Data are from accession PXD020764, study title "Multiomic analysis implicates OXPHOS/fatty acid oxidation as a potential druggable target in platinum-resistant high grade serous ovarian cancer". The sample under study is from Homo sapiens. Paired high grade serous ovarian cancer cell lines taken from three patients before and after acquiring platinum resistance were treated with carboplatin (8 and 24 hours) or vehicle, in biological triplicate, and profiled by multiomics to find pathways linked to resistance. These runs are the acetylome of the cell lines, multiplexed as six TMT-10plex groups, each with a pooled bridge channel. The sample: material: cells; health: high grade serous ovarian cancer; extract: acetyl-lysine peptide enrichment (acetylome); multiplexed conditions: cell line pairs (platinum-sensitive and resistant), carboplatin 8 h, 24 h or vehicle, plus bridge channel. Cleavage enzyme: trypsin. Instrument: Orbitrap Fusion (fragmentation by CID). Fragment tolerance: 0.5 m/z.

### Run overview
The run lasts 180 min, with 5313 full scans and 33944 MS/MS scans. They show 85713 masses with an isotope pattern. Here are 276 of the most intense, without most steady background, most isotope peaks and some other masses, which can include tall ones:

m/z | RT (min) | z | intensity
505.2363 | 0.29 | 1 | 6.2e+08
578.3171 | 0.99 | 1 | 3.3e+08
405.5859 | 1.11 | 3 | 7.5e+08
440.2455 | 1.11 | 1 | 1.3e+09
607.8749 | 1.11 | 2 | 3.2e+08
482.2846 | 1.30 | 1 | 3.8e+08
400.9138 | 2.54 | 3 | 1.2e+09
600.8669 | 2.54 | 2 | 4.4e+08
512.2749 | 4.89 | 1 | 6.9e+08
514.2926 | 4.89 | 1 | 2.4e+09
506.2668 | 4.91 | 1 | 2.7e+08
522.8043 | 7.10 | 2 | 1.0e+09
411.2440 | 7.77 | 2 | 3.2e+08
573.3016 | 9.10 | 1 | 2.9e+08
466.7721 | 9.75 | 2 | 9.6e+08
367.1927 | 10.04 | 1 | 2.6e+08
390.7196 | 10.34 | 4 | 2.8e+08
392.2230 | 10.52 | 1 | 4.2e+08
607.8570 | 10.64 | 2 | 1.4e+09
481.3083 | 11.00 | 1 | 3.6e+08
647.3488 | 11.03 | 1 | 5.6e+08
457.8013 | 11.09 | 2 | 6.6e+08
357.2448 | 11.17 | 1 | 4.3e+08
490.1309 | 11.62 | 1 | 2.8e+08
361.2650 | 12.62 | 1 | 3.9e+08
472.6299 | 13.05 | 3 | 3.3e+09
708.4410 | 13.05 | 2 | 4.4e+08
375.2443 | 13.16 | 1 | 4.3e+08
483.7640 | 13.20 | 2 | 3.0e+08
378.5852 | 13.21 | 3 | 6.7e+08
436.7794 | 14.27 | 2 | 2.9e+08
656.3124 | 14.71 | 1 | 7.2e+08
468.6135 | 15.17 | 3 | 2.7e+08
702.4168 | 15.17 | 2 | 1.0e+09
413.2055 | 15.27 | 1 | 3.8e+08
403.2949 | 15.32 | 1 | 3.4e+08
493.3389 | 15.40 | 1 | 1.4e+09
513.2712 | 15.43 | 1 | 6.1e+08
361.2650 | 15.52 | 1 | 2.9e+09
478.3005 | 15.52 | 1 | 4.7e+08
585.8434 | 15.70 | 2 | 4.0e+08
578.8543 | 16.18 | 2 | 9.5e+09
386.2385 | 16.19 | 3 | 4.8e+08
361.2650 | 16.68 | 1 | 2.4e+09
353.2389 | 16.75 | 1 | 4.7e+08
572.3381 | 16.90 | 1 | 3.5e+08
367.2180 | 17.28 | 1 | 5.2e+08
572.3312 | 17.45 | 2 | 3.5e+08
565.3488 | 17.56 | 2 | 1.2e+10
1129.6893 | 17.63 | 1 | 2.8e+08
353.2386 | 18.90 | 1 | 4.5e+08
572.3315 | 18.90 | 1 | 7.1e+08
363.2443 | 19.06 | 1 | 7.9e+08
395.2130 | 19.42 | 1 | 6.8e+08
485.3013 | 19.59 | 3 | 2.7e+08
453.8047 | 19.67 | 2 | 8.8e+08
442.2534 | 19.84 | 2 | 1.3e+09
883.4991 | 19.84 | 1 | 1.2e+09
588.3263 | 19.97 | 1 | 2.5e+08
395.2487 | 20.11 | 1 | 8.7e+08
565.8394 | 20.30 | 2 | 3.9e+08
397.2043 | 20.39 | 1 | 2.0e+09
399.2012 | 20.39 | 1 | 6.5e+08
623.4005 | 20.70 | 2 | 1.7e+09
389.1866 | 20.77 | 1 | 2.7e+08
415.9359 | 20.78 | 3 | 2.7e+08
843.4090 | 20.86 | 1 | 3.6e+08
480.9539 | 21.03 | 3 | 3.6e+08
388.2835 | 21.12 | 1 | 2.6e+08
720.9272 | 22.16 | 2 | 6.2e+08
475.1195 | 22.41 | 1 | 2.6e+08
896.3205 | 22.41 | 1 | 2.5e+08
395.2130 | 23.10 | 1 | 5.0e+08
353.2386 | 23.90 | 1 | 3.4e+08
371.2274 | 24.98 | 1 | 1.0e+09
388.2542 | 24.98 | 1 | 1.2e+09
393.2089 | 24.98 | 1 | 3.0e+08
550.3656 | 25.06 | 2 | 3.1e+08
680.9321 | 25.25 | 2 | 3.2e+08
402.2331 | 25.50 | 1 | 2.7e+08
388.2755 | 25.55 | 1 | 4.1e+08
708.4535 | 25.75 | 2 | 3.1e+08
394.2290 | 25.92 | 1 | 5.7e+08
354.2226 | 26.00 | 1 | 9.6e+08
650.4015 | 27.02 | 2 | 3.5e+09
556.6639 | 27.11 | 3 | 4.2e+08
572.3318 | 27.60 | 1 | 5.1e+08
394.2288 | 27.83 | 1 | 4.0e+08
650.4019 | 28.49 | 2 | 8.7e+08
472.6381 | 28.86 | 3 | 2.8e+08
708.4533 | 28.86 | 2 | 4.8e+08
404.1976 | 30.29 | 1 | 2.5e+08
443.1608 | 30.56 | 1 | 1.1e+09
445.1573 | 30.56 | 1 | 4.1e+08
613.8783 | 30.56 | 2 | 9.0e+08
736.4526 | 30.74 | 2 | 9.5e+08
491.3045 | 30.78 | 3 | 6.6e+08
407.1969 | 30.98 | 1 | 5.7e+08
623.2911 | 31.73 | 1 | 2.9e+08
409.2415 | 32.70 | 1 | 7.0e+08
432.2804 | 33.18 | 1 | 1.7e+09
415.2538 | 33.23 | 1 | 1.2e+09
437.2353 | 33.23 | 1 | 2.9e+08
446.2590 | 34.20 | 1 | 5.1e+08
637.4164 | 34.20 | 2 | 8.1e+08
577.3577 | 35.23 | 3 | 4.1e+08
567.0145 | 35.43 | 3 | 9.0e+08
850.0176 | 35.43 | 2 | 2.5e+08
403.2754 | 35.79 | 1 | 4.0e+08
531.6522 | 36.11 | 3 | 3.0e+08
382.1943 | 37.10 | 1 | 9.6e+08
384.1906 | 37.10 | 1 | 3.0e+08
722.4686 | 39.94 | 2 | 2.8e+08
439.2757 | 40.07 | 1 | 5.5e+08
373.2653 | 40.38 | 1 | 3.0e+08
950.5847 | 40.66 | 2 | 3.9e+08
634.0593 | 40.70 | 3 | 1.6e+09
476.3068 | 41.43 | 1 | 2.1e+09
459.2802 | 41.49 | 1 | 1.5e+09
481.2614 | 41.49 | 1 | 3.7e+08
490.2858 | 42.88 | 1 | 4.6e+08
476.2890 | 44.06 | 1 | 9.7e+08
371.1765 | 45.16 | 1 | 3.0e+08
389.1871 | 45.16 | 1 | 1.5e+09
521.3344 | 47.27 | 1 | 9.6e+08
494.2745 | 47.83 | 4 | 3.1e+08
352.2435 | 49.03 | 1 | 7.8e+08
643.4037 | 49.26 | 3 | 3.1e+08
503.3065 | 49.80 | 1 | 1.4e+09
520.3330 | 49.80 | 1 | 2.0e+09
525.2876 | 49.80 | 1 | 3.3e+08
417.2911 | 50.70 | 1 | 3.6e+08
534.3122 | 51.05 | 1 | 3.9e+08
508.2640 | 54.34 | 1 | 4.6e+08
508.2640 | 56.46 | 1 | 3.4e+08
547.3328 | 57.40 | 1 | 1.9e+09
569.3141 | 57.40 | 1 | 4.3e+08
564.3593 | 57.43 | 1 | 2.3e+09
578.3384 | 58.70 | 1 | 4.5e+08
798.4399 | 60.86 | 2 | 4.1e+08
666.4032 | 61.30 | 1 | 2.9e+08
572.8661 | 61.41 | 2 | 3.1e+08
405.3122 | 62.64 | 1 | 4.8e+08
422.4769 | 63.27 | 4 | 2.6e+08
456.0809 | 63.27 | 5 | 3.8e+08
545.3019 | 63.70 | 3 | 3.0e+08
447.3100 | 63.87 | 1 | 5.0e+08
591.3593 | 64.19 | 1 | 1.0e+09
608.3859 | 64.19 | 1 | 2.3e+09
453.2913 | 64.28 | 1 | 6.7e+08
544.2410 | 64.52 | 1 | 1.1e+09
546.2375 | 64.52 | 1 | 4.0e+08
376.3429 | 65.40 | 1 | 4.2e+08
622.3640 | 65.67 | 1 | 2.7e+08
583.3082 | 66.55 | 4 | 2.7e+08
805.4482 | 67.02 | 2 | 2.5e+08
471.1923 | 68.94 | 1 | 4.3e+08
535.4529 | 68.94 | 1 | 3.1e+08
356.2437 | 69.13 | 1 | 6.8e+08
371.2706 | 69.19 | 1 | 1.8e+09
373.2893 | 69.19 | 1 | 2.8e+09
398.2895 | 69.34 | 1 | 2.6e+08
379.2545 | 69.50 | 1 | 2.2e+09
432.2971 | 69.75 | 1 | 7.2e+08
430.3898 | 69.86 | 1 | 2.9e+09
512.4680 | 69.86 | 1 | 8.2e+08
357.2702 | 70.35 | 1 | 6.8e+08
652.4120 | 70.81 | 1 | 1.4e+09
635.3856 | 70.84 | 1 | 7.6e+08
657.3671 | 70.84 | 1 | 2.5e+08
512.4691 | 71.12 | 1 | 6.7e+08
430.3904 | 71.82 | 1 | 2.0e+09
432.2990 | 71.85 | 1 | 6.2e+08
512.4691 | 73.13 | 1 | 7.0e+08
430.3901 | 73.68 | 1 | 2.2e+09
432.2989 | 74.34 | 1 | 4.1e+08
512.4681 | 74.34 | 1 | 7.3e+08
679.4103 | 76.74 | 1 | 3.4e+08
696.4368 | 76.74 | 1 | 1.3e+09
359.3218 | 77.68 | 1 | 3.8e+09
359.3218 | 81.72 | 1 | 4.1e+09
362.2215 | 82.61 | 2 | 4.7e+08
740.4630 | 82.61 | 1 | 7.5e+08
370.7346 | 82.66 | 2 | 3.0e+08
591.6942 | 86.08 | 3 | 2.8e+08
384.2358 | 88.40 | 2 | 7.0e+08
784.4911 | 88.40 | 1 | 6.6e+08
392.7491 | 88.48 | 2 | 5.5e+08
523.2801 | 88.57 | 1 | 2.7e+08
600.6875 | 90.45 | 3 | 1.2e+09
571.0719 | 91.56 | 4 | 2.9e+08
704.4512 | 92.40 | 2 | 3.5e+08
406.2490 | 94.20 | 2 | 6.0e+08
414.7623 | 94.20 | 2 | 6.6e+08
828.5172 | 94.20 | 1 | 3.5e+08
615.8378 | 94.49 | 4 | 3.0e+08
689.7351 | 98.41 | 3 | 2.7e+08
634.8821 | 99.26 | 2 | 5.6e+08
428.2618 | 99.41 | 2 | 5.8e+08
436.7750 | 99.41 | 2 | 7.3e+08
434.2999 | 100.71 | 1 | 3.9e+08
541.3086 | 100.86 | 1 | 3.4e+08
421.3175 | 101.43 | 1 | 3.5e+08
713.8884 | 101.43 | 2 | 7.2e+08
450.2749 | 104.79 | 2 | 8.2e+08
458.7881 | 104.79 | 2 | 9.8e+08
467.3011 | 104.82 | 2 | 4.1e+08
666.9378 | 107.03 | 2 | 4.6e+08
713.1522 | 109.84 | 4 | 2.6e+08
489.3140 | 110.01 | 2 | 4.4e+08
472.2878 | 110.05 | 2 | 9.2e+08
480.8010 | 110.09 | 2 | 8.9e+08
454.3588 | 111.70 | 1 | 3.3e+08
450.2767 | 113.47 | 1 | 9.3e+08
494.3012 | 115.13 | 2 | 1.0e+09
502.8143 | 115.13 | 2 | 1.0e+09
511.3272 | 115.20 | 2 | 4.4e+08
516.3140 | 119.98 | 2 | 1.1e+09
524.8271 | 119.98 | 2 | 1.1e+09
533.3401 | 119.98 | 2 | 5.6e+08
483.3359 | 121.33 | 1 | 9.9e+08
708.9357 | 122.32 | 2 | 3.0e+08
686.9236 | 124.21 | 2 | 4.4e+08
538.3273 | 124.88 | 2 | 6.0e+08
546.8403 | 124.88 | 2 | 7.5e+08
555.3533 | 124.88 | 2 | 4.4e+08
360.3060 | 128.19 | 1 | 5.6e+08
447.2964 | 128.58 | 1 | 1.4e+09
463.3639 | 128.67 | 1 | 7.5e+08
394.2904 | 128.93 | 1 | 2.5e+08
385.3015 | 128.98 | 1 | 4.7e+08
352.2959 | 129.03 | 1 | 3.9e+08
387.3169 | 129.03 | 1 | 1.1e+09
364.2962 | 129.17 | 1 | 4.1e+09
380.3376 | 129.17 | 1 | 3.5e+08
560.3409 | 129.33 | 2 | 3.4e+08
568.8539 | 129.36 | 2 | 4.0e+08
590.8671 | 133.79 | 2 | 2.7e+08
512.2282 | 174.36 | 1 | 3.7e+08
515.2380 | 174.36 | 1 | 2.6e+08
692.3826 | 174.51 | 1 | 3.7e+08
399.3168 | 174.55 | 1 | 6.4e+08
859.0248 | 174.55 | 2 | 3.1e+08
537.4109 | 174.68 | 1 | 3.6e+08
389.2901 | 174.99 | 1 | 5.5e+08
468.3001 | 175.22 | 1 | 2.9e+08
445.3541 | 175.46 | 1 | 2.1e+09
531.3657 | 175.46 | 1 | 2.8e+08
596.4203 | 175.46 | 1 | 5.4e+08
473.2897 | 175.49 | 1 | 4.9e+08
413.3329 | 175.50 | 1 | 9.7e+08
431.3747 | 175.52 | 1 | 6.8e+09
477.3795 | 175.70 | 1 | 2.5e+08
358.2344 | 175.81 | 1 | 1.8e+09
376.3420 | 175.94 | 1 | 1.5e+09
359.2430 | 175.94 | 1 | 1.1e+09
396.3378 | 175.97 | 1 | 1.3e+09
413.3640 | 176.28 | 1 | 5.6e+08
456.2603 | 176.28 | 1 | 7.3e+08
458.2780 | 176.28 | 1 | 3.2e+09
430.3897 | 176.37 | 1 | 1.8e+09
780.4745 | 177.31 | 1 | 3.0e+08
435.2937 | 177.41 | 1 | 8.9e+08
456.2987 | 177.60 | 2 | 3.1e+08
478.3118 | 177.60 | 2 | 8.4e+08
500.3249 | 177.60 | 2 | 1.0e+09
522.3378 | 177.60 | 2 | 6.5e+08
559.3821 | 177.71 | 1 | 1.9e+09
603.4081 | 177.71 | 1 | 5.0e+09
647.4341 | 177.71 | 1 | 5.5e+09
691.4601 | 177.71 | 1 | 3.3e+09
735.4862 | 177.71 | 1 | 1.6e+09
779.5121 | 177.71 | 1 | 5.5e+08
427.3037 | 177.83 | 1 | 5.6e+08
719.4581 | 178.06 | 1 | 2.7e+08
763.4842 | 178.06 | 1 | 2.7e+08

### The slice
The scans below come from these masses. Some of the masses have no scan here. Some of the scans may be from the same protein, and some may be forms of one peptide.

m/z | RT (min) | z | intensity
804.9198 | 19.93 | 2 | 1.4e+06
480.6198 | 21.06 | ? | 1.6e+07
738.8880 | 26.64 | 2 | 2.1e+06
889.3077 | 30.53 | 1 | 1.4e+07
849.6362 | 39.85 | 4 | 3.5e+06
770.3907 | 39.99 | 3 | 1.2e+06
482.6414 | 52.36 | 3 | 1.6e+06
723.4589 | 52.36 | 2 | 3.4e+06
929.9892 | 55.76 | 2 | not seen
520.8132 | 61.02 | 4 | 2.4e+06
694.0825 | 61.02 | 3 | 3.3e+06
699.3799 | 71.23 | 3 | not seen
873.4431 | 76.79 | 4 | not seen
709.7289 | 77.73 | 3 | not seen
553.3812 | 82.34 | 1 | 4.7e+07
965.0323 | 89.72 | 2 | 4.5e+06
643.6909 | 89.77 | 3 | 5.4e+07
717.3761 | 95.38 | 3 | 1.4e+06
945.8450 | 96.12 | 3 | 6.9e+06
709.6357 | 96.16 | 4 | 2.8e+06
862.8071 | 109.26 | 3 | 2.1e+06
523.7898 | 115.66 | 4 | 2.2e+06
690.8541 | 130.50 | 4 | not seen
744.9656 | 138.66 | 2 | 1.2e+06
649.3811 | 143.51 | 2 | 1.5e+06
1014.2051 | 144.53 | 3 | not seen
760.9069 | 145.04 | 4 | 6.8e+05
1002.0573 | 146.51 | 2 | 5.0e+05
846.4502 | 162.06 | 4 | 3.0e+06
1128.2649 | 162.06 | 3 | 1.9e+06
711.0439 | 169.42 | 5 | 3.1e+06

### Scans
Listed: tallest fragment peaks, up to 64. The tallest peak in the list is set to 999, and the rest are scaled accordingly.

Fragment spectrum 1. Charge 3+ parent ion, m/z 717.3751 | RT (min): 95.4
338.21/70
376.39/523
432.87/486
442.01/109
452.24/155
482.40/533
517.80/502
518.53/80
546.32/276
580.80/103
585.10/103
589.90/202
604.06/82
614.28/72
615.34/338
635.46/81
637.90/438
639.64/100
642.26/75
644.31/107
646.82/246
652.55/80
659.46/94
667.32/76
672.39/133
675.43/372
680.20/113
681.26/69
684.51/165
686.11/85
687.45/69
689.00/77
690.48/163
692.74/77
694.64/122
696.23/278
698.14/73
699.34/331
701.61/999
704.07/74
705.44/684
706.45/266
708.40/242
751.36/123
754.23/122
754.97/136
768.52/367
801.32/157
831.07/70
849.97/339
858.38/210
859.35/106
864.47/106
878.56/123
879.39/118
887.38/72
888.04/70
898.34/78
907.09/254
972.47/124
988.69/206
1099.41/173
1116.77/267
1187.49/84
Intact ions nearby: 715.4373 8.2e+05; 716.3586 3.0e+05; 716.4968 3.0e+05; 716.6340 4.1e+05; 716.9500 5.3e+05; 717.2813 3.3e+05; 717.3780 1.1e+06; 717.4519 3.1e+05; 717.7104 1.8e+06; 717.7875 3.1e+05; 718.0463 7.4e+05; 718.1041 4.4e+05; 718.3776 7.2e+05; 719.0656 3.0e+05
Candidates, best first:
1. [+229.1629]-HWVVIVAGSNGWYNYR (prob. 99%)
From: Legumain (LGMN, Q99538)
Peak labels: 338.21 is y2; 452.24 is y3; 615.34 is y4; 801.32 is y5; 858.38 is y6; 972.47 is y7; 1187.49 is y10; 652.55 is b3; 751.36 is b4; 376.39 is b4^2; 864.47 is b5; 432.87 is b5^2; 482.40 is b6^2; 517.80 is b7^2; 546.32 is b8^2; 589.90 is b9^2; 646.82 is b10^2; 675.43 is b11^2; 768.52 is b12^2; 849.97 is b13^2; 907.09 is b14^2; 988.69 is b15^2; 637.90 is b10-18^2; 859.35 is y6 13C

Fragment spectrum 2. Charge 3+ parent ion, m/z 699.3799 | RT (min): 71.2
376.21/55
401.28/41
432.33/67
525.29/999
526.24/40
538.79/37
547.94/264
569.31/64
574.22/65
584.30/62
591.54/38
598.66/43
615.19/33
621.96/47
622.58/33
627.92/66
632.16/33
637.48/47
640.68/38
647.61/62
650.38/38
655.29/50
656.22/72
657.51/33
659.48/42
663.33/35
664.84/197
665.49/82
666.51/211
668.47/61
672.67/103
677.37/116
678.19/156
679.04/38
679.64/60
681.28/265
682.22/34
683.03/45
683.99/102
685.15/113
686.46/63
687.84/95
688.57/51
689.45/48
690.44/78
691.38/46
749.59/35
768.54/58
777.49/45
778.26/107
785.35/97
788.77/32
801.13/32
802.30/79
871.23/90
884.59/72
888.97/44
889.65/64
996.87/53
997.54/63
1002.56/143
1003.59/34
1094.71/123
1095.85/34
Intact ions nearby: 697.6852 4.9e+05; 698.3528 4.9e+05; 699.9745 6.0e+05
Candidates, best first:
1. [+229.1629]-ETNLDSLPLVDTHSK[+42.0106]R (prob. 99%)
From: Vimentin (VIM, P08670)
Peak labels: 569.31 is y4; 785.35 is y6; 884.59 is y7; 997.54 is y8; 1094.71 is y9; 547.94 is y9^2; 889.65 is b6; 1002.56 is b7; 1003.59 is b7 13C; 1095.85 is y9 13C

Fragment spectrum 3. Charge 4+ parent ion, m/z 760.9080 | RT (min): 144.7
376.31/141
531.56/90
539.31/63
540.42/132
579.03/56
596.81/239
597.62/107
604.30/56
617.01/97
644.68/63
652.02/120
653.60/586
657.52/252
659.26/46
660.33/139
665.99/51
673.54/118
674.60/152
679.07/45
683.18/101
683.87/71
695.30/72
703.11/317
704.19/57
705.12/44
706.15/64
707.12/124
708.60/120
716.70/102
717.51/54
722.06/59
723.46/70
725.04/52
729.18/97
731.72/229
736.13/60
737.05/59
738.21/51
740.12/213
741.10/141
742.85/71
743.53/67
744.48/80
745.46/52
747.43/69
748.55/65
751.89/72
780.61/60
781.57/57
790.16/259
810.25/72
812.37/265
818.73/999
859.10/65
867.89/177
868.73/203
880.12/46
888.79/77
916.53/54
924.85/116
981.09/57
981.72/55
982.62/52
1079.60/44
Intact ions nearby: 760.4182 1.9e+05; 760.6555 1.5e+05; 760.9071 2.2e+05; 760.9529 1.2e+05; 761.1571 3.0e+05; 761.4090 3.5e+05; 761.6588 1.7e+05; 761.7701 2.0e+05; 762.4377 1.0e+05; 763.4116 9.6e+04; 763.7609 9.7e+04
Candidates, best first:
1. [+229.1629]-NLFPNTYLIVGVC[+57.0215]SDELTHNFK[+229.1629] at M+1 (prob. 99%)
From: Choline-phosphate cytidylyltransferase A (PCYT1A, P49585)
Peak labels: 376.31 is y1; 660.33 is y9^2; 790.16 is y11^2; 818.73 is y12^2; 867.89 is y13^2; 924.85 is y14^2; 981.09 is y15^2; 604.30 is b3; 916.53 is b6; 1079.60 is b7; 653.60 is b9^2; 731.72 is b11^2; 617.01 is y8^2 or y14^3

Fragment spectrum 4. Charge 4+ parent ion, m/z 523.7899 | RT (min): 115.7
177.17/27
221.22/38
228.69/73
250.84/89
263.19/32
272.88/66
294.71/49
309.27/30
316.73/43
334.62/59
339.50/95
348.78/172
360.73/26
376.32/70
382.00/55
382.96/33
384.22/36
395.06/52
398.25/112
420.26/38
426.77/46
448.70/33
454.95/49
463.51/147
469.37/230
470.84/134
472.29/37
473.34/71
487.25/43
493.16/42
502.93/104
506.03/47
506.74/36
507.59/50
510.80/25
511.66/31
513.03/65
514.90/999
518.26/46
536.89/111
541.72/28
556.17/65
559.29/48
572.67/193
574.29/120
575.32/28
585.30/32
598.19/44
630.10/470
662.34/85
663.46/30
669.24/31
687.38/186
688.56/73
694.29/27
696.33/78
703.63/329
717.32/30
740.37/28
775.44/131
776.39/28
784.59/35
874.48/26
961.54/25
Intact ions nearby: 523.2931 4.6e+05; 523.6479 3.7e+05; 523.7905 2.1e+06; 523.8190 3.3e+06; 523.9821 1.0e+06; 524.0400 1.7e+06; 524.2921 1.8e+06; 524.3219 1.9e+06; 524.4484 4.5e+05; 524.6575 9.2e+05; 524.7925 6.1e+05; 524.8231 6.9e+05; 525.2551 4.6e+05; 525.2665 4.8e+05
Candidates, best first:
1. [+229.1629]-SVASLFDAFHAGFHK[+229.1629] (prob. 99%)
From: Probable E3 ubiquitin-protein ligase HERC4 (HERC4, Q5GLZ8)
Peak labels: 376.32 is y1; 536.89 is y7^2; 572.67 is y8^2; 630.10 is y9^2; 703.63 is y10^2; 487.25 is b3; 574.29 is b4; 687.38 is b5; 398.25 is b2-18; 463.51 is y6^2 or y10-18^3; 469.37 is y10^3 or b3-18

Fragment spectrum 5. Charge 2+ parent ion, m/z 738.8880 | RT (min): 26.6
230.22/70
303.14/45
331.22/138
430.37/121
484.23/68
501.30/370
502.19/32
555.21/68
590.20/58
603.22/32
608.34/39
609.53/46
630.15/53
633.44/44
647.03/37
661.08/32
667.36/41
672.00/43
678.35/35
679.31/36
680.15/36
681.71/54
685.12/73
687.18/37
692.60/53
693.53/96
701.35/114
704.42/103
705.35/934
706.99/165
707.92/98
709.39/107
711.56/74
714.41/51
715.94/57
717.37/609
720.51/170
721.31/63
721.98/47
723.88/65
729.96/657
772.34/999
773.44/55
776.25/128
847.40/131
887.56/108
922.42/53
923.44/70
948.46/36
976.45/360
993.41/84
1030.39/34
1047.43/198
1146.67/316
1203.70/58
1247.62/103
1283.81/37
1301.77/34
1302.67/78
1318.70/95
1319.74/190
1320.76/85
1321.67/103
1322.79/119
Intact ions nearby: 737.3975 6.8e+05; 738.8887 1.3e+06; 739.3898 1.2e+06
Candidates, best first:
1. [+229.1629]-TVC[+57.0215]DAAEK[+42.0106]GVR (prob. 99%)
From: Perilipin-3 (PLIN3, O60664)
Peak labels: 501.30 is y4; 701.35 is y6; 772.34 is y7; 887.56 is y8; 1047.43 is y9; 1146.67 is y10; 430.37 is b2; 590.20 is b3; 705.35 is b4; 776.25 is b5; 847.40 is b6; 976.45 is b7; 1203.70 is b9; 1302.67 is b10; 484.23 is y4-17; 1030.39 is y9-17; 303.14 is a1; 948.46 is a7; 331.22 is y3 or b1; 729.96 is parent-18^2; 502.19 is y4 13C; 773.44 is y7 13C

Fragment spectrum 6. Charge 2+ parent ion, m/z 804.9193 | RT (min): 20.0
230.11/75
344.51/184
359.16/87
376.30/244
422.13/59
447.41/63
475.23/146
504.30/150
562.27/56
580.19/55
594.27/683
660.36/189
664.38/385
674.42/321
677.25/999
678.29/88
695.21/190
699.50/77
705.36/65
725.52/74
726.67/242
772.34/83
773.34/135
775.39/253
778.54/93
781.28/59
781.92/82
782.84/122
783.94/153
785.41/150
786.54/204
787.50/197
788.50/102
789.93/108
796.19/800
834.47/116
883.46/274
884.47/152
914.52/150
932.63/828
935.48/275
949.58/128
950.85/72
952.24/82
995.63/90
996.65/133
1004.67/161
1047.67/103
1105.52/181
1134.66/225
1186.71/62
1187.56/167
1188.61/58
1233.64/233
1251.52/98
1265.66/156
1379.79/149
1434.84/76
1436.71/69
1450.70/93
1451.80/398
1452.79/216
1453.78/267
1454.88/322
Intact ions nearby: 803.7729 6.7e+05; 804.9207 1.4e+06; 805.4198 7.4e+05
Candidates, best first:
1. [+229.1629]-NMSDEEK[+42.0106]QK[+229.1629] (prob. 99%)
From: Tetratricopeptide repeat protein 1 (TTC1, Q99614)
Peak labels: 376.30 is y1; 504.30 is y2; 674.42 is y3; 932.63 is y5; 1047.67 is y6; 1134.66 is y7; 1265.66 is y8; 475.23 is b2; 562.27 is b3; 677.25 is b4; 935.48 is b6; 1105.52 is b7; 1233.64 is b8; 786.54 is y4-17; 660.36 is b4-17; 447.41 is a2; 796.19 is parent-18^2; 678.29 is b4 13C

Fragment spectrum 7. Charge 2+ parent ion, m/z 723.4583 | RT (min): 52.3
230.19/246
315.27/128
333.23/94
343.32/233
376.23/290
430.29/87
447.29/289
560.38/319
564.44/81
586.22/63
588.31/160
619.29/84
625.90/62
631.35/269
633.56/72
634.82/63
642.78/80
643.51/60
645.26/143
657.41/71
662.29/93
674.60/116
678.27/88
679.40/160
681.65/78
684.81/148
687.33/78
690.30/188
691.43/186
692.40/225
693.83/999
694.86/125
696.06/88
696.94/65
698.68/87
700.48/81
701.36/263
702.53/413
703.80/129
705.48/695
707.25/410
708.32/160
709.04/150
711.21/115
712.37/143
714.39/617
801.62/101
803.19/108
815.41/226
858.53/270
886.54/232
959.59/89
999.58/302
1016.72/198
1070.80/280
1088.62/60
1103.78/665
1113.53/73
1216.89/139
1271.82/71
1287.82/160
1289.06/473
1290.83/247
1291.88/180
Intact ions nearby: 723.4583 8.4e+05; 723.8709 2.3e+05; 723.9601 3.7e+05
Candidates, best first:
1. [+229.1629]-ISGTGK[+42.0106]ALAK[+229.1629] (prob. 99%)
From: Nucleolar protein 58 (NOP58, Q9Y2X3)
Peak labels: 376.23 is y1; 447.29 is y2; 560.38 is y3; 631.35 is y4; 801.62 is y5; 858.53 is y6; 959.59 is y7; 1016.72 is y8; 1103.78 is y9; 343.32 is b1; 430.29 is b2; 588.31 is b4; 645.26 is b5; 815.41 is b6; 886.54 is b7; 999.58 is b8; 315.27 is a1; 714.39 is parent-18^2

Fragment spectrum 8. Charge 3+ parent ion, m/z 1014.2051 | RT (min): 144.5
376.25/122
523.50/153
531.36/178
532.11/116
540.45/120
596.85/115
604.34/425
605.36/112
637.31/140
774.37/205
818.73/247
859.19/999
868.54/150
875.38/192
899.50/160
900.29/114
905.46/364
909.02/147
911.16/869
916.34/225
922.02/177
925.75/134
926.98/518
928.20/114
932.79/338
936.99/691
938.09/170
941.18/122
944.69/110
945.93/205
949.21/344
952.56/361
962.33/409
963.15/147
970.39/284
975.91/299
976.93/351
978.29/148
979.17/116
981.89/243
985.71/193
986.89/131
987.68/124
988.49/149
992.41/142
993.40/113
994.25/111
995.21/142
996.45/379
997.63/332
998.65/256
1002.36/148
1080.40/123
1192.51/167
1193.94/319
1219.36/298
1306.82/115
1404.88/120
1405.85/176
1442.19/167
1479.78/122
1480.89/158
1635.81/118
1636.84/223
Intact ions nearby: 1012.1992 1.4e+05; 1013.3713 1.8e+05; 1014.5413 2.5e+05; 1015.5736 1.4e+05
Candidates, best first:
1. [+229.1629]-NLFPNTYLIVGVC[+57.0215]SDELTHNFK[+229.1629] at M+1 (prob. 60%)
2. [+229.1629]-NLFPN[+0.9840]TYLIVGVC[+57.0215]SDELTHNFK[+229.1629] (prob. 10%)
Either deamidation, or the instrument picked a heavier isotope.
From: Choline-phosphate cytidylyltransferase A (PCYT1A, P49585), if the peptide is right
Peak labels for the leading candidate: 376.25 is y1; 523.50 is y2; 637.31 is y3; 774.37 is y4; 875.38 is y5; 988.49 is y6; 1479.78 is y10; 1635.81 is y12; 818.73 is y12^2; 604.34 is b3; 916.34 is b6; 1192.51 is b8; 1404.88 is b10; 962.33 is b15^2; 899.50 is b6-17 or y21^3; 605.36 is b3 13C

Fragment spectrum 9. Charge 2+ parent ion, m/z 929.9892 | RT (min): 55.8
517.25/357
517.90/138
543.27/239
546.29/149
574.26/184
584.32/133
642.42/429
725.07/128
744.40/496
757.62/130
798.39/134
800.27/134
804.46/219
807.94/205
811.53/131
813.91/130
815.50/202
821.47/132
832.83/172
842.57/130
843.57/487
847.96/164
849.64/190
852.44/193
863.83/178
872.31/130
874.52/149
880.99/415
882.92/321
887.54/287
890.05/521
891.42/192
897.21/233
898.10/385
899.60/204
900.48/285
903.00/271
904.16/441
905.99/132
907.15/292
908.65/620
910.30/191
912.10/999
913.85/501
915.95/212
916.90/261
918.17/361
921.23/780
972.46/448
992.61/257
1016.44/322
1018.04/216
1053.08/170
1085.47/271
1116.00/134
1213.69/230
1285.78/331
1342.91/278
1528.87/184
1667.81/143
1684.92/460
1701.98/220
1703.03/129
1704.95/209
Candidates, best first:
1. [+229.1629]-TNEK[+42.0106]VELQELNDR (prob. 99%)
From: Vimentin (VIM, P08670) (or a close relative)
Peak labels: 517.25 is y4; 887.54 is y7; 1016.44 is y8; 1285.78 is y10; 1528.87 is y12; 574.26 is b3; 744.40 is b4; 843.57 is b5; 972.46 is b6; 1085.47 is b7; 1213.69 is b8; 1342.91 is b9; 1684.92 is b12; 1667.81 is b12-17; 546.29 is a3; 815.50 is a5; 921.23 is parent-18^2

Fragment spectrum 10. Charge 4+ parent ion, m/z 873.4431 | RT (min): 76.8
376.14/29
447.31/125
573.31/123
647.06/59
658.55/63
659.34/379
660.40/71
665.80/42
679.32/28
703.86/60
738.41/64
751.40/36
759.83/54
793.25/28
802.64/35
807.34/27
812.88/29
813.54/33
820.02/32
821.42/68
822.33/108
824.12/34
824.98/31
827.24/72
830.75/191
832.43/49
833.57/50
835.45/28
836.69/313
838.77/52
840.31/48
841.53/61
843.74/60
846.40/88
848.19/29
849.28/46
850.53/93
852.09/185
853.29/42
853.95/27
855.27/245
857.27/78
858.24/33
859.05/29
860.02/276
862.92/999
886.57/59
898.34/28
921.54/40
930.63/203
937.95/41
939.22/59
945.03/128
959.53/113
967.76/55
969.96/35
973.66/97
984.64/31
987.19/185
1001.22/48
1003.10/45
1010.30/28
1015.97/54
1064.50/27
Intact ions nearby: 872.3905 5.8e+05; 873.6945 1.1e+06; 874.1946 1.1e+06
Candidates, best first:
1. [+229.1629]-IDDPTDSK[+229.1629]PEDWDK[+42.0106]PEHIPDPDAK[+229.1629] at M+1 (prob. 80%)
From: Calreticulin (CALR, P27797), if the peptide is right
Peak labels: 376.14 is y1; 447.31 is y2; 659.34 is y4; 984.64 is y7; 573.31 is b3; 886.57 is b6; 973.66 is b7; 836.69 is b11^2; 987.19 is b13^2; 862.92 is y18-18^3; 660.40 is y4 13C

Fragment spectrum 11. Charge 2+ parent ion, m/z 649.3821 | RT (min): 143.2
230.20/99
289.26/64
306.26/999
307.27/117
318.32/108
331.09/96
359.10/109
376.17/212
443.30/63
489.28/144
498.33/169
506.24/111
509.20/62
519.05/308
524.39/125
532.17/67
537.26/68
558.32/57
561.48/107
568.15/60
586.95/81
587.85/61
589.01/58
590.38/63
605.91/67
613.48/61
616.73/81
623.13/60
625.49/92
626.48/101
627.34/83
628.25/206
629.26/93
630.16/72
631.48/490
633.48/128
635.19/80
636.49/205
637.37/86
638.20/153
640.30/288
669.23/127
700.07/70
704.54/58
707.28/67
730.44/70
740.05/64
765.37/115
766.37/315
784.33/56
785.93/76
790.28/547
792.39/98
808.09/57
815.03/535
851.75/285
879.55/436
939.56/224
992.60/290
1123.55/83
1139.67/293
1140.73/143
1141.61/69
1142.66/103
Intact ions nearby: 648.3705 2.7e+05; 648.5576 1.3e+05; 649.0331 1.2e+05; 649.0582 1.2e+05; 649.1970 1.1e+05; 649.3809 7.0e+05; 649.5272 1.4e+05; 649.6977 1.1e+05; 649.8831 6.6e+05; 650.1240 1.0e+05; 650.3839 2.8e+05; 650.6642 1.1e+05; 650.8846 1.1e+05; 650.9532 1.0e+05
Candidates, best first:
1. [+229.1629]-EFFLLIMR (prob. 98%)
From: Probable E3 ubiquitin-protein ligase HERC4 (HERC4, Q5GLZ8)
Peak labels: 306.26 is y2; 792.39 is y6; 939.56 is y7; 359.10 is b1; 506.24 is b2; 766.37 is b4; 879.55 is b5; 992.60 is b6; 1123.55 is b7; 289.26 is y2-17; 489.28 is b2-17; 331.09 is a1; 625.49 is a3; 640.30 is parent-18^2

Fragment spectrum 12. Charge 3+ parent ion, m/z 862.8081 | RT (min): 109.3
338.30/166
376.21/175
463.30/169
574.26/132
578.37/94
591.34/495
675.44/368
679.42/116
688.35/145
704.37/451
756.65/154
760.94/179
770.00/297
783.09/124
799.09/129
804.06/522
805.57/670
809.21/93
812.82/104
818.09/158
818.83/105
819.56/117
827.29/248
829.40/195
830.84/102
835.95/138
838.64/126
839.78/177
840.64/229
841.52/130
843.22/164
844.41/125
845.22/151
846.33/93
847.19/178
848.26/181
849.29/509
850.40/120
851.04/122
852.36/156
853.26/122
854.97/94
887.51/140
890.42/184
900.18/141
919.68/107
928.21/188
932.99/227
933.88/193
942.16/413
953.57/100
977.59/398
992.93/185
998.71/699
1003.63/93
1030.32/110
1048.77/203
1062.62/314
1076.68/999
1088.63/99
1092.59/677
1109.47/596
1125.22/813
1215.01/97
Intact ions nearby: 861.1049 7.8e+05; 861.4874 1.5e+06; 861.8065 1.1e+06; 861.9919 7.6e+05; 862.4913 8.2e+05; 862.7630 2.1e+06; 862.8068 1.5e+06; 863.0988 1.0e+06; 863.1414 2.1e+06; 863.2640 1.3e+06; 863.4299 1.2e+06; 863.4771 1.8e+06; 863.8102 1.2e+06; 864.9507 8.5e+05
Candidates, best first:
1. [+229.1629]-NRPGVYTLASSYASWIQSK[+229.1629] (prob. 99%)
From: Prostasin (PRSS8, Q16651)
Peak labels: 376.21 is y1; 463.30 is y2; 591.34 is y3; 704.37 is y4; 890.42 is y5; 977.59 is y6; 1048.77 is y7; 835.95 is y13^2; 688.35 is b11^2; 770.00 is b12^2; 805.57 is b13^2; 849.29 is b14^2; 942.16 is b15^2; 998.71 is b16^2; 1062.62 is b17^2

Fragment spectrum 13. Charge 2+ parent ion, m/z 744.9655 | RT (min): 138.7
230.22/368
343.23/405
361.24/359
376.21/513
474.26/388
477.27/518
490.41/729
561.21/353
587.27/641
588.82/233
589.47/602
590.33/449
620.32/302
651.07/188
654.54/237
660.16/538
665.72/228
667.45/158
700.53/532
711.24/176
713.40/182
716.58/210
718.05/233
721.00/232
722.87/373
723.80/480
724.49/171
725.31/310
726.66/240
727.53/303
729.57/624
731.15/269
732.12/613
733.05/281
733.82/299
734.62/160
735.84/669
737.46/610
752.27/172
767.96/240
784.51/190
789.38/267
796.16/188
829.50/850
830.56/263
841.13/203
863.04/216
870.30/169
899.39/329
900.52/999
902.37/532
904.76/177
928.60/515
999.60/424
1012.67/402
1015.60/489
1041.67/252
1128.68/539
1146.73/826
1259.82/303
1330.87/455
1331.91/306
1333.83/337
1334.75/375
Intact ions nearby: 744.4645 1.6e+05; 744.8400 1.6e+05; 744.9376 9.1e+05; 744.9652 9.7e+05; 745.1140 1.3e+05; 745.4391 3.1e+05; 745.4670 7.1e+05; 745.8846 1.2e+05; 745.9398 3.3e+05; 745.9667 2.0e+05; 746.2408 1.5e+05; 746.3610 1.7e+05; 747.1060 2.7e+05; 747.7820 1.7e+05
Candidates, best first:
1. [+229.1629]-IFVYFITK[+229.1629] (prob. 99%)
From: E3 ubiquitin-protein ligase RNF213 (RNF213, Q63HN8)
Peak labels: 376.21 is y1; 477.27 is y2; 737.46 is y4; 900.52 is y5; 999.60 is y6; 1146.73 is y7; 343.23 is b1; 490.41 is b2; 589.47 is b3; 752.27 is b4; 899.39 is b5; 1012.67 is b6; 561.21 is a3; 724.49 is a4; 735.84 is parent-18^2

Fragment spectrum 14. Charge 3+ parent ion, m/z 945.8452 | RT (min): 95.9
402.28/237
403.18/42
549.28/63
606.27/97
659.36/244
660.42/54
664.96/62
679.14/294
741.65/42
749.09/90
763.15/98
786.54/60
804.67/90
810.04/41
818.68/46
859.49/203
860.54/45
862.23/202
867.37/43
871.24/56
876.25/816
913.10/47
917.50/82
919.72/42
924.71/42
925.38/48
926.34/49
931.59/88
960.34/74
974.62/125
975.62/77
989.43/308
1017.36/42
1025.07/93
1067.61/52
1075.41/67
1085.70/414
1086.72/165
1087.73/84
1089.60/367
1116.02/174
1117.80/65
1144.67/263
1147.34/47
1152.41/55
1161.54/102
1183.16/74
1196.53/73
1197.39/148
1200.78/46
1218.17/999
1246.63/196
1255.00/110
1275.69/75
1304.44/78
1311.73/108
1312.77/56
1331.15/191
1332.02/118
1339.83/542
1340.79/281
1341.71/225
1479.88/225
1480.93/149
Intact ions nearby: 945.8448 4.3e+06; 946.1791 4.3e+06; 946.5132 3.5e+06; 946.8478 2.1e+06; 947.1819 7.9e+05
Candidates, best first:
1. [+229.1629]-GDFGPTLGLLRPAPEPEAEGSAVK[+42.0106]R (prob. 99%)
From: Myocyte-specific enhancer factor 2D (MEF2D, Q14814)
Peak labels: 659.36 is y6; 859.49 is y8; 1085.70 is y10; 1311.73 is y12; 1479.88 is y14; 818.68 is y15^2; 931.59 is y17^2; 960.34 is y18^2; 1116.02 is y21^2; 402.28 is b2; 549.28 is b3; 606.27 is b4; 917.50 is b7; 974.62 is b8; 1200.78 is b10; 679.14 is b11^2; 763.15 is b13^2; 876.25 is b15^2; 924.71 is b16^2; 989.43 is b17^2; 1117.80 is b20^2; 1161.54 is b21^2; 1246.63 is b23^2; 1331.15 is b24^2; 786.54 is b6-18; 1339.83 is b11-17; 403.18 is b2 13C; 660.42 is y6 13C; 860.54 is y8 13C; 975.62 is b8 13C; 1086.72 is y10 13C; 1312.77 is y12 13C; 1340.79 is b11-17 13C; 1480.93 is y14 13C

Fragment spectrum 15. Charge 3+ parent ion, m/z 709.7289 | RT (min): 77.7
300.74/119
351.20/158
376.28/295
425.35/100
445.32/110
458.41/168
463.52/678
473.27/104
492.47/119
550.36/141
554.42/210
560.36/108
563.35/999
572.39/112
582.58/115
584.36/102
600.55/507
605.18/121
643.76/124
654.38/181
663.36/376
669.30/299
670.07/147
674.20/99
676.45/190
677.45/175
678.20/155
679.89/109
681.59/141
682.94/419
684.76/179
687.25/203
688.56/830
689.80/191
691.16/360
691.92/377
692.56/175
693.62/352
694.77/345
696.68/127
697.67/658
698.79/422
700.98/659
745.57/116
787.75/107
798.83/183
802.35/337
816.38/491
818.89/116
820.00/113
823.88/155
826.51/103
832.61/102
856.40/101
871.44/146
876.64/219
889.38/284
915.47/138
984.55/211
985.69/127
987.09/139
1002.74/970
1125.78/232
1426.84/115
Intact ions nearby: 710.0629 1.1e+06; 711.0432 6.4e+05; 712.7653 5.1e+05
Compared with scan 2, this peptide measures about 31.05 Da heavier. Recurring here: scan 2's b6 and b7. Shifted by that mass, divided by the ion's charge: that scan's y4 to 600.55 (y3 here), y6 to 816.38 (y5 here), y7 to 915.47 (y6 here), y9 to 1125.78 (y8 here), y9^2 to 563.35 (y8^2 here).
Candidates, best first:
1. [+229.1629]-ETNLDSLPLVDTHSK[+229.1629] (prob. 99%)
From: Vimentin (VIM, P08670)
Peak labels: 376.28 is y1; 463.52 is y2; 600.55 is y3; 300.74 is y3^2; 351.20 is y4^2; 816.38 is y5; 915.47 is y6; 458.41 is y6^2; 1125.78 is y8; 563.35 is y8^2; 663.36 is y10^2; 687.25 is b4; 802.35 is b5; 889.38 is b6; 1002.74 is b7; 550.36 is b8^2; 1426.84 is b11; 554.42 is y8-18^2; 669.30 is b4-18; 871.44 is b6-18; 823.88 is b13-18^2; 445.32 is y2-18 or b6^2

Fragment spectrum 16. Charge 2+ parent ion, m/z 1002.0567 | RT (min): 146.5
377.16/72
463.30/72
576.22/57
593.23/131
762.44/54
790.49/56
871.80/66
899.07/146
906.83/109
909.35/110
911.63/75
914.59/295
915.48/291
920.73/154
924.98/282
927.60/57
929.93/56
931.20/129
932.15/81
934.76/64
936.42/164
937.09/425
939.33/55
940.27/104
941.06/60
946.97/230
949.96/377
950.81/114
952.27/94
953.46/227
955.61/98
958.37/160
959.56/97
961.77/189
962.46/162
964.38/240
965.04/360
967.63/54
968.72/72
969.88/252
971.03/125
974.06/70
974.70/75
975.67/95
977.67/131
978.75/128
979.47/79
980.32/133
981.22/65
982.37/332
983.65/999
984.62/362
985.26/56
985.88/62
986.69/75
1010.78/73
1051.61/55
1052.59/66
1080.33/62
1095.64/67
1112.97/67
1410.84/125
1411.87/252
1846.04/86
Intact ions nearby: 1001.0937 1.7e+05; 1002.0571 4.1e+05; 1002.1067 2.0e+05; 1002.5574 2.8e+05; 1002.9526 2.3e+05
Candidates, best first:
1. [+229.1629]-FSEPVYAAFWLSK[+229.1629] (prob. 90%)
From: Tripartite motif-containing protein 16 (TRIM16, O95361) (or a close relative)
Peak labels: 463.30 is y2; 762.44 is y4; 909.35 is y5; 980.32 is y6; 1051.61 is y7; 1410.84 is y10; 377.16 is b1; 593.23 is b3; 952.27 is b6; 962.46 is y6-18; 981.22 is y6 13C

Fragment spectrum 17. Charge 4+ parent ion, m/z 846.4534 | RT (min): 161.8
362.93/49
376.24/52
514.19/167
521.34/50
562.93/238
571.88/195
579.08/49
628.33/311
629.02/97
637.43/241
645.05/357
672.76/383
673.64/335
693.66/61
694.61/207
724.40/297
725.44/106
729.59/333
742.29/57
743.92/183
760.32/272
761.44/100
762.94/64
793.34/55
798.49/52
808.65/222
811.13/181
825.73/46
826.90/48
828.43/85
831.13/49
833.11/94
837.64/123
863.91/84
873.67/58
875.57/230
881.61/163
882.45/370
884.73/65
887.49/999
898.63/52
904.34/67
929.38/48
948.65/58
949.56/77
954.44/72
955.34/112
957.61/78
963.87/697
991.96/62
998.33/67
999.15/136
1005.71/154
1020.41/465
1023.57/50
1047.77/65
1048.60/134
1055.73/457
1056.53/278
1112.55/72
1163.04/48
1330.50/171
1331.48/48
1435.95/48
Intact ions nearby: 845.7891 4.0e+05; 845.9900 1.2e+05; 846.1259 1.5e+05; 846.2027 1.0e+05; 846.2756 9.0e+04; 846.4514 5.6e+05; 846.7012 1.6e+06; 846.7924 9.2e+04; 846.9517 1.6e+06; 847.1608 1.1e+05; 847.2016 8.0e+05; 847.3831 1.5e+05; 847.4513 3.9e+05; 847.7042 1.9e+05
Candidates, best first:
1. [+229.1629]-IC[+57.0215]GLSPTTTLAIYFEVVNQHNAPIPQGGR (prob. 99%)
From: Protein transport protein Sec23A (SEC23A, Q15436)
Peak labels: 514.19 is y5; 724.40 is y7; 362.93 is y7^2; 645.05 is y12^2; 694.61 is y13^2; 743.92 is y14^2; 808.65 is y15^2; 882.45 is y16^2; 963.87 is y17^2; 1020.41 is y18^2; 1055.73 is y19^2; 904.34 is y25^3; 760.32 is b5; 637.43 is b10^2; 729.59 is b12^2; 811.13 is b13^2; 884.73 is b14^2; 1330.50 is b22^2; 954.44 is y17-18^2; 742.29 is b5-18; 875.57 is b14-18^2 or y24^3; 725.44 is y7 13C; 761.44 is b5 13C

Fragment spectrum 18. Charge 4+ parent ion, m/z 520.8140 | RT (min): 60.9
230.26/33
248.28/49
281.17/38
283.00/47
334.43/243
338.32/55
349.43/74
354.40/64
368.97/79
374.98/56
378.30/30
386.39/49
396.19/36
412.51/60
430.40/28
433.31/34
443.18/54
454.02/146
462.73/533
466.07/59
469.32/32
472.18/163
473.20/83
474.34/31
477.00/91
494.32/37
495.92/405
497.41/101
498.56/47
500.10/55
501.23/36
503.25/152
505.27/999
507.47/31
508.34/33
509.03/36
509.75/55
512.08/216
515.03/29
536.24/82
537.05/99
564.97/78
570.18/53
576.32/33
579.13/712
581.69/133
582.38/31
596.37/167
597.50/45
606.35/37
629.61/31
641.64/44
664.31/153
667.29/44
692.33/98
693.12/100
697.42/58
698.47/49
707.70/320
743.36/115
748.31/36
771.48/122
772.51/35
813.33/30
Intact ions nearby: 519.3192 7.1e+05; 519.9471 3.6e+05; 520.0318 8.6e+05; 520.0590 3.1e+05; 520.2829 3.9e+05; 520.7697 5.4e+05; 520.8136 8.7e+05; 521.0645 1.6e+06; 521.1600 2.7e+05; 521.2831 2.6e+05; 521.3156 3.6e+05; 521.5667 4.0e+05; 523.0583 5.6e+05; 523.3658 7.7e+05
Candidates, best first:
1. [+229.1629]-APVVTGK[+42.0106]FGERPPPK[+229.1629] (prob. 99%)
From: Isoform 7 of Recombining binding protein suppressor of hairless (RBPJ, Q06330-7)
Peak labels: 667.29 is y4; 334.43 is y4^2; 477.00 is y6^2; 505.27 is y7^2; 579.13 is y8^2; 664.31 is y9^2; 692.33 is y10^2; 743.36 is y11^2; 495.92 is y11^3; 497.41 is b3; 596.37 is b4; 697.42 is b5; 462.73 is b7^2; 536.24 is b8^2; 707.70 is b11^2; 472.18 is b11^3; 454.02 is b7-18^2; 469.32 is a3; 597.50 is b4 13C

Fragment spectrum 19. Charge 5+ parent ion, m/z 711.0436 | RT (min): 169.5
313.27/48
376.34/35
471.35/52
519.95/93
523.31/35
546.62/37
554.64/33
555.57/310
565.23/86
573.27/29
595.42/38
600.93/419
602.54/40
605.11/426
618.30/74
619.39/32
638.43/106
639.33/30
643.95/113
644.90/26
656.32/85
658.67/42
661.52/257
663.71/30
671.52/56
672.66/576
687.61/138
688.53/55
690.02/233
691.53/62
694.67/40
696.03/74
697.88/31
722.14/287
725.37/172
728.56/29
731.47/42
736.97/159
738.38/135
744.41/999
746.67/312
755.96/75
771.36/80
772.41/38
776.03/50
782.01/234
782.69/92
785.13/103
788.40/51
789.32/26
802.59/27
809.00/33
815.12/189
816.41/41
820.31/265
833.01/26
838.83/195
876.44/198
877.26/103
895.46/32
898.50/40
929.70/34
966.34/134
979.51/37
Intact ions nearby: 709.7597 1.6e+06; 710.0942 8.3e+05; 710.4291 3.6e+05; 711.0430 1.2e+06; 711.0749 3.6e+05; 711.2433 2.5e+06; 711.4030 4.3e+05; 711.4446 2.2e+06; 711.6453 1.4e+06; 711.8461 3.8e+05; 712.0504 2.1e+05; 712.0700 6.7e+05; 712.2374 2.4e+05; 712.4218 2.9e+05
Candidates, best first:
1. [+229.1629]-AVQQPDGLAVLGIFLK[+229.1629]VGSAK[+229.1629]PGLQK[+229.1629] (prob. 99%)
From: Carbonic anhydrase 2 (CA2, P00918)
Peak labels: 376.34 is y1; 771.36 is y5; 565.23 is y6^2; 643.95 is y8^2; 672.66 is y9^2; 722.14 is y10^2; 687.61 is y13^3; 744.41 is y15^3; 782.01 is y16^3; 815.12 is y17^3; 838.83 is y18^3; 656.32 is b4; 519.95 is b8^2; 555.57 is b9^2; 605.11 is b10^2; 661.52 is b11^2; 690.02 is b12^2; 746.67 is b13^2; 820.31 is b14^2; 638.43 is b4-18; 725.37 is y14^3 or a5; 876.44 is b15^2 or y19^3; 772.41 is y5 13C

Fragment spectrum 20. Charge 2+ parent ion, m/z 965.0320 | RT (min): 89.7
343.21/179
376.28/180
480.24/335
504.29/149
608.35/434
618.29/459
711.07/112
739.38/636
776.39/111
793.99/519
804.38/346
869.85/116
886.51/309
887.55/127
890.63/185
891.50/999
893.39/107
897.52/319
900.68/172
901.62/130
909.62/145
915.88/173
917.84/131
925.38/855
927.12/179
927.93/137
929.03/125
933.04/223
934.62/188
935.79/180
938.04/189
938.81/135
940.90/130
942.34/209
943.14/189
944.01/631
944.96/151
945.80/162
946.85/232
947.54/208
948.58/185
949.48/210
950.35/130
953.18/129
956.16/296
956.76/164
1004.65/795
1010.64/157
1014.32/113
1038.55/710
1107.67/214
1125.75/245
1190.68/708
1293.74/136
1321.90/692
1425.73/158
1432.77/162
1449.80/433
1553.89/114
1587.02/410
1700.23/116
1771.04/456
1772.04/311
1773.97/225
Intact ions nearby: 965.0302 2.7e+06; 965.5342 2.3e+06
Candidates, best first:
1. [+229.1629]-LHQMWLSWNQK[+229.1629] (prob. 99%)
From: Perilipin-3 (PLIN3, O60664)
Peak labels: 376.28 is y1; 504.29 is y2; 618.29 is y3; 804.38 is y4; 891.50 is y5; 1004.65 is y6; 1190.68 is y7; 1321.90 is y8; 1449.80 is y9; 1587.02 is y10; 793.99 is y10^2; 343.21 is b1; 480.24 is b2; 608.35 is b3; 739.38 is b4; 925.38 is b5; 1038.55 is b6; 1125.75 is b7; 1425.73 is b9; 1553.89 is b10; 1432.77 is y9-17; 1107.67 is b7-18; 1293.74 is b8-18; 956.16 is parent-18^2

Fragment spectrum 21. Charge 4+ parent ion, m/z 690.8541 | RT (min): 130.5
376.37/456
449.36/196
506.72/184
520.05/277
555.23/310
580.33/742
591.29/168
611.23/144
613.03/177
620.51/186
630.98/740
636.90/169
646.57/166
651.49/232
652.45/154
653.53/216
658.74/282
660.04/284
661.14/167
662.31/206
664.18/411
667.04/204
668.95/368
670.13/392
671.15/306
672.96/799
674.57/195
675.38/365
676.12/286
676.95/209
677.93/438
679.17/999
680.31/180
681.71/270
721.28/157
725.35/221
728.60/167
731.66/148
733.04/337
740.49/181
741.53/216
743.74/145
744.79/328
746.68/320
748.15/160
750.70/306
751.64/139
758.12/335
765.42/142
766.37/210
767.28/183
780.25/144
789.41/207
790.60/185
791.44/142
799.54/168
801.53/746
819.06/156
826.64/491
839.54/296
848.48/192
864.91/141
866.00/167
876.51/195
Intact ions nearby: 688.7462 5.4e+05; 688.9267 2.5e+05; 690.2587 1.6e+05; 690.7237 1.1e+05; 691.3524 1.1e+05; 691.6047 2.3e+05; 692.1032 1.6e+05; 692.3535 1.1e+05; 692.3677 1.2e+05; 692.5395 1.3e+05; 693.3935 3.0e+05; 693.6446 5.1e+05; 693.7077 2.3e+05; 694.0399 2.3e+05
Candidates, best first:
1. [+229.1629]-EQFLQYAYDITFDPDTAHK[+229.1629] (prob. 75%)
From: Tripartite motif-containing protein 16 (TRIM16, O95361), if the peptide is right
Peak labels: 376.37 is y1; 630.98 is y9^2; 744.79 is y11^2; 826.64 is y12^2; 750.70 is b10^2; 801.53 is b11^2 or y18^3

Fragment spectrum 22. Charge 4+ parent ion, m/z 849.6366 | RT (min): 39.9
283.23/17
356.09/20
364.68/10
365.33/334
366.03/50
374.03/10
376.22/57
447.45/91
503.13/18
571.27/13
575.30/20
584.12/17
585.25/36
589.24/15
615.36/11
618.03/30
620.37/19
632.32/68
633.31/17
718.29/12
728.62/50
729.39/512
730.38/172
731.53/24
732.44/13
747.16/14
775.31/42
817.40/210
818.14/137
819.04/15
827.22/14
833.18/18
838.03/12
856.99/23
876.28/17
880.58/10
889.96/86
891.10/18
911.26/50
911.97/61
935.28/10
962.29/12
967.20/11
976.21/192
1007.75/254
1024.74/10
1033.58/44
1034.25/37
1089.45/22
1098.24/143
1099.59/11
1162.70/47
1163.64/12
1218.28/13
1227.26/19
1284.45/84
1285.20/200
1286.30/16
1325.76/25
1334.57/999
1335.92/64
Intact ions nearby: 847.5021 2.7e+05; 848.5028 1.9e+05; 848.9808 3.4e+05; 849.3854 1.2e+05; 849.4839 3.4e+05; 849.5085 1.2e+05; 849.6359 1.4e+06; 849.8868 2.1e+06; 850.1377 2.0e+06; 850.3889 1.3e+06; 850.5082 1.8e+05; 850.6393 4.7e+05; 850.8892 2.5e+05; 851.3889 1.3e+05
Candidates, best first:
1. [+229.1629]-DEDEEDEEDK[+229.1629]EEDEEEDVPGQAK[+229.1629] (prob. 99%)
From: Calreticulin (CALR, P27797)
Peak labels: 376.22 is y1; 447.45 is y2; 632.32 is y4; 729.39 is y5; 365.33 is y5^2; 911.26 is b11^2; 976.21 is b12^2; 1033.58 is b13^2; 1098.24 is b14^2; 1162.70 is b15^2; 1284.45 is b17^2; 633.31 is y4 13C; 730.38 is y5 13C

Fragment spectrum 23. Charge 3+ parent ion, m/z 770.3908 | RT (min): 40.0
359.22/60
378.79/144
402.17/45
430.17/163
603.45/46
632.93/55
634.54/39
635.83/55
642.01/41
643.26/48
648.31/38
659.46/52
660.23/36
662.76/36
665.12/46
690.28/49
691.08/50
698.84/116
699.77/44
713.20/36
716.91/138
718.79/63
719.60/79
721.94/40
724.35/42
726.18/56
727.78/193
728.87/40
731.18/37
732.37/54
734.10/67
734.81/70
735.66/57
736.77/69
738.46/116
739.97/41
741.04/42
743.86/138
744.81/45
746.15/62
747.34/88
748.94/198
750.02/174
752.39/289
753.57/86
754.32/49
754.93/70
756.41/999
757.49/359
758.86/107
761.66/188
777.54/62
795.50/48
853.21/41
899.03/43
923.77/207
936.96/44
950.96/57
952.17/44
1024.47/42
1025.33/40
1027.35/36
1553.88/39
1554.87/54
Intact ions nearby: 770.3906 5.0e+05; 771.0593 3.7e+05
Candidates, best first:
1. [+229.1629]-EAPGPNGATEEDGVPSK[+42.0106]VQR (prob. 99%)
From: Choline-phosphate cytidylyltransferase A (PCYT1A, P49585)
Peak labels: 659.46 is y5; 756.41 is y6; 378.79 is y6^2; 643.26 is y11^2; 359.22 is b1; 430.17 is b2; 795.50 is b6; 1024.47 is b9; 642.01 is b11^2; 727.78 is b13^2; 1553.88 is b14; 738.46 is y6-18; 748.94 is y14-18^2; 757.49 is y6 13C

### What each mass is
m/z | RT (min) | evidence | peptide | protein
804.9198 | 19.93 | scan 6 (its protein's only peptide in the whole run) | [+229.1629]-NMSDEEK[+42.0106]QK[+229.1629] | TTC1 (rests on one peptide)
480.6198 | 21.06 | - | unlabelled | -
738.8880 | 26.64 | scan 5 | [+229.1629]-TVC[+57.0215]DAAEK[+42.0106]GVR | PLIN3
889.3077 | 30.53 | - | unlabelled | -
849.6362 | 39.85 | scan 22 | [+229.1629]-DEDEEDEEDK[+229.1629]EEDEEEDVPGQAK[+229.1629] | CALR
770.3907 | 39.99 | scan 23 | [+229.1629]-EAPGPNGATEEDGVPSK[+42.0106]VQR | PCYT1A
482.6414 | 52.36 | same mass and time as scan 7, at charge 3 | [+229.1629]-ISGTGK[+42.0106]ALAK[+229.1629] | NOP58
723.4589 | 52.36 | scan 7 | [+229.1629]-ISGTGK[+42.0106]ALAK[+229.1629] | NOP58
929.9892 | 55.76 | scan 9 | [+229.1629]-TNEK[+42.0106]VELQELNDR | VIM (or a close relative)
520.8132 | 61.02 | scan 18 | [+229.1629]-APVVTGK[+42.0106]FGERPPPK[+229.1629] | RBPJ
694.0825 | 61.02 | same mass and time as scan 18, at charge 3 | [+229.1629]-APVVTGK[+42.0106]FGERPPPK[+229.1629] | RBPJ
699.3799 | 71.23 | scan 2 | [+229.1629]-ETNLDSLPLVDTHSK[+42.0106]R | VIM
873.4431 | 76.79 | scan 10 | [+229.1629]-IDDPTDSK[+229.1629]PEDWDK[+42.0106]PEHIPDPDAK[+229.1629] at M+1 (uncertain) | CALR, if the peptide is right
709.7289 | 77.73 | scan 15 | [+229.1629]-ETNLDSLPLVDTHSK[+229.1629] | VIM
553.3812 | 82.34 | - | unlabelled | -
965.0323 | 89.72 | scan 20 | [+229.1629]-LHQMWLSWNQK[+229.1629] | PLIN3
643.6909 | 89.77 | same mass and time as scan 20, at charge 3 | [+229.1629]-LHQMWLSWNQK[+229.1629] | PLIN3
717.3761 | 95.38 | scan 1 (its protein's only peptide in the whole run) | [+229.1629]-HWVVIVAGSNGWYNYR | LGMN (rests on one peptide)
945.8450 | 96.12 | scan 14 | [+229.1629]-GDFGPTLGLLRPAPEPEAEGSAVK[+42.0106]R | MEF2D
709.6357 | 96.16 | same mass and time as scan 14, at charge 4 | [+229.1629]-GDFGPTLGLLRPAPEPEAEGSAVK[+42.0106]R | MEF2D
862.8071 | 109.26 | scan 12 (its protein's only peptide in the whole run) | [+229.1629]-NRPGVYTLASSYASWIQSK[+229.1629] | PRSS8 (rests on one peptide)
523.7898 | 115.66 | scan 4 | [+229.1629]-SVASLFDAFHAGFHK[+229.1629] | HERC4
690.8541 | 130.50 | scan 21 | [+229.1629]-EQFLQYAYDITFDPDTAHK[+229.1629] (uncertain) | TRIM16, if the peptide is right
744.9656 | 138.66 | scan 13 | [+229.1629]-IFVYFITK[+229.1629] | RNF213
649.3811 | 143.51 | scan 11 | [+229.1629]-EFFLLIMR | HERC4
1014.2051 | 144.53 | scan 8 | [+229.1629]-NLFPNTYLIVGVC[+57.0215]SDELTHNFK[+229.1629] at M+1 (uncertain) | PCYT1A, if the peptide is right
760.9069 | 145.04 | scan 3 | [+229.1629]-NLFPNTYLIVGVC[+57.0215]SDELTHNFK[+229.1629] at M+1 | PCYT1A
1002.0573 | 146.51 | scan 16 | [+229.1629]-FSEPVYAAFWLSK[+229.1629] | TRIM16 (or a close relative)
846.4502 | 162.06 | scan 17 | [+229.1629]-IC[+57.0215]GLSPTTTLAIYFEVVNQHNAPIPQGGR | SEC23A
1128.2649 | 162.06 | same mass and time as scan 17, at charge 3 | [+229.1629]-IC[+57.0215]GLSPTTTLAIYFEVVNQHNAPIPQGGR | SEC23A
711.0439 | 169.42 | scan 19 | [+229.1629]-AVQQPDGLAVLGIFLK[+229.1629]VGSAK[+229.1629]PGLQK[+229.1629] | CA2

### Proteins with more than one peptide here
- Scans 2, 9 and 15: 3 peptides of Vimentin (VIM, P08670). These scans cover residues 101-113 and 425-440 of its 466 residues. 1 of the peptides could also come from a close relative.
- Scans 3 and 23: 2 peptides of Choline-phosphate cytidylyltransferase A (PCYT1A, P49585). These scans cover residues 17-36 and 101-122 of its 367 residues. Scan 8 may belong here too.
- Scans 4 and 11: 2 peptides of Probable E3 ubiquitin-protein ligase HERC4 (HERC4, Q5GLZ8). These scans cover residues 756-763 and 908-922 of its 1057 residues.
- Scans 5 and 20: 2 peptides of Perilipin-3 (PLIN3, O60664). These scans cover residues 58-68 and 297-307 of its 434 residues.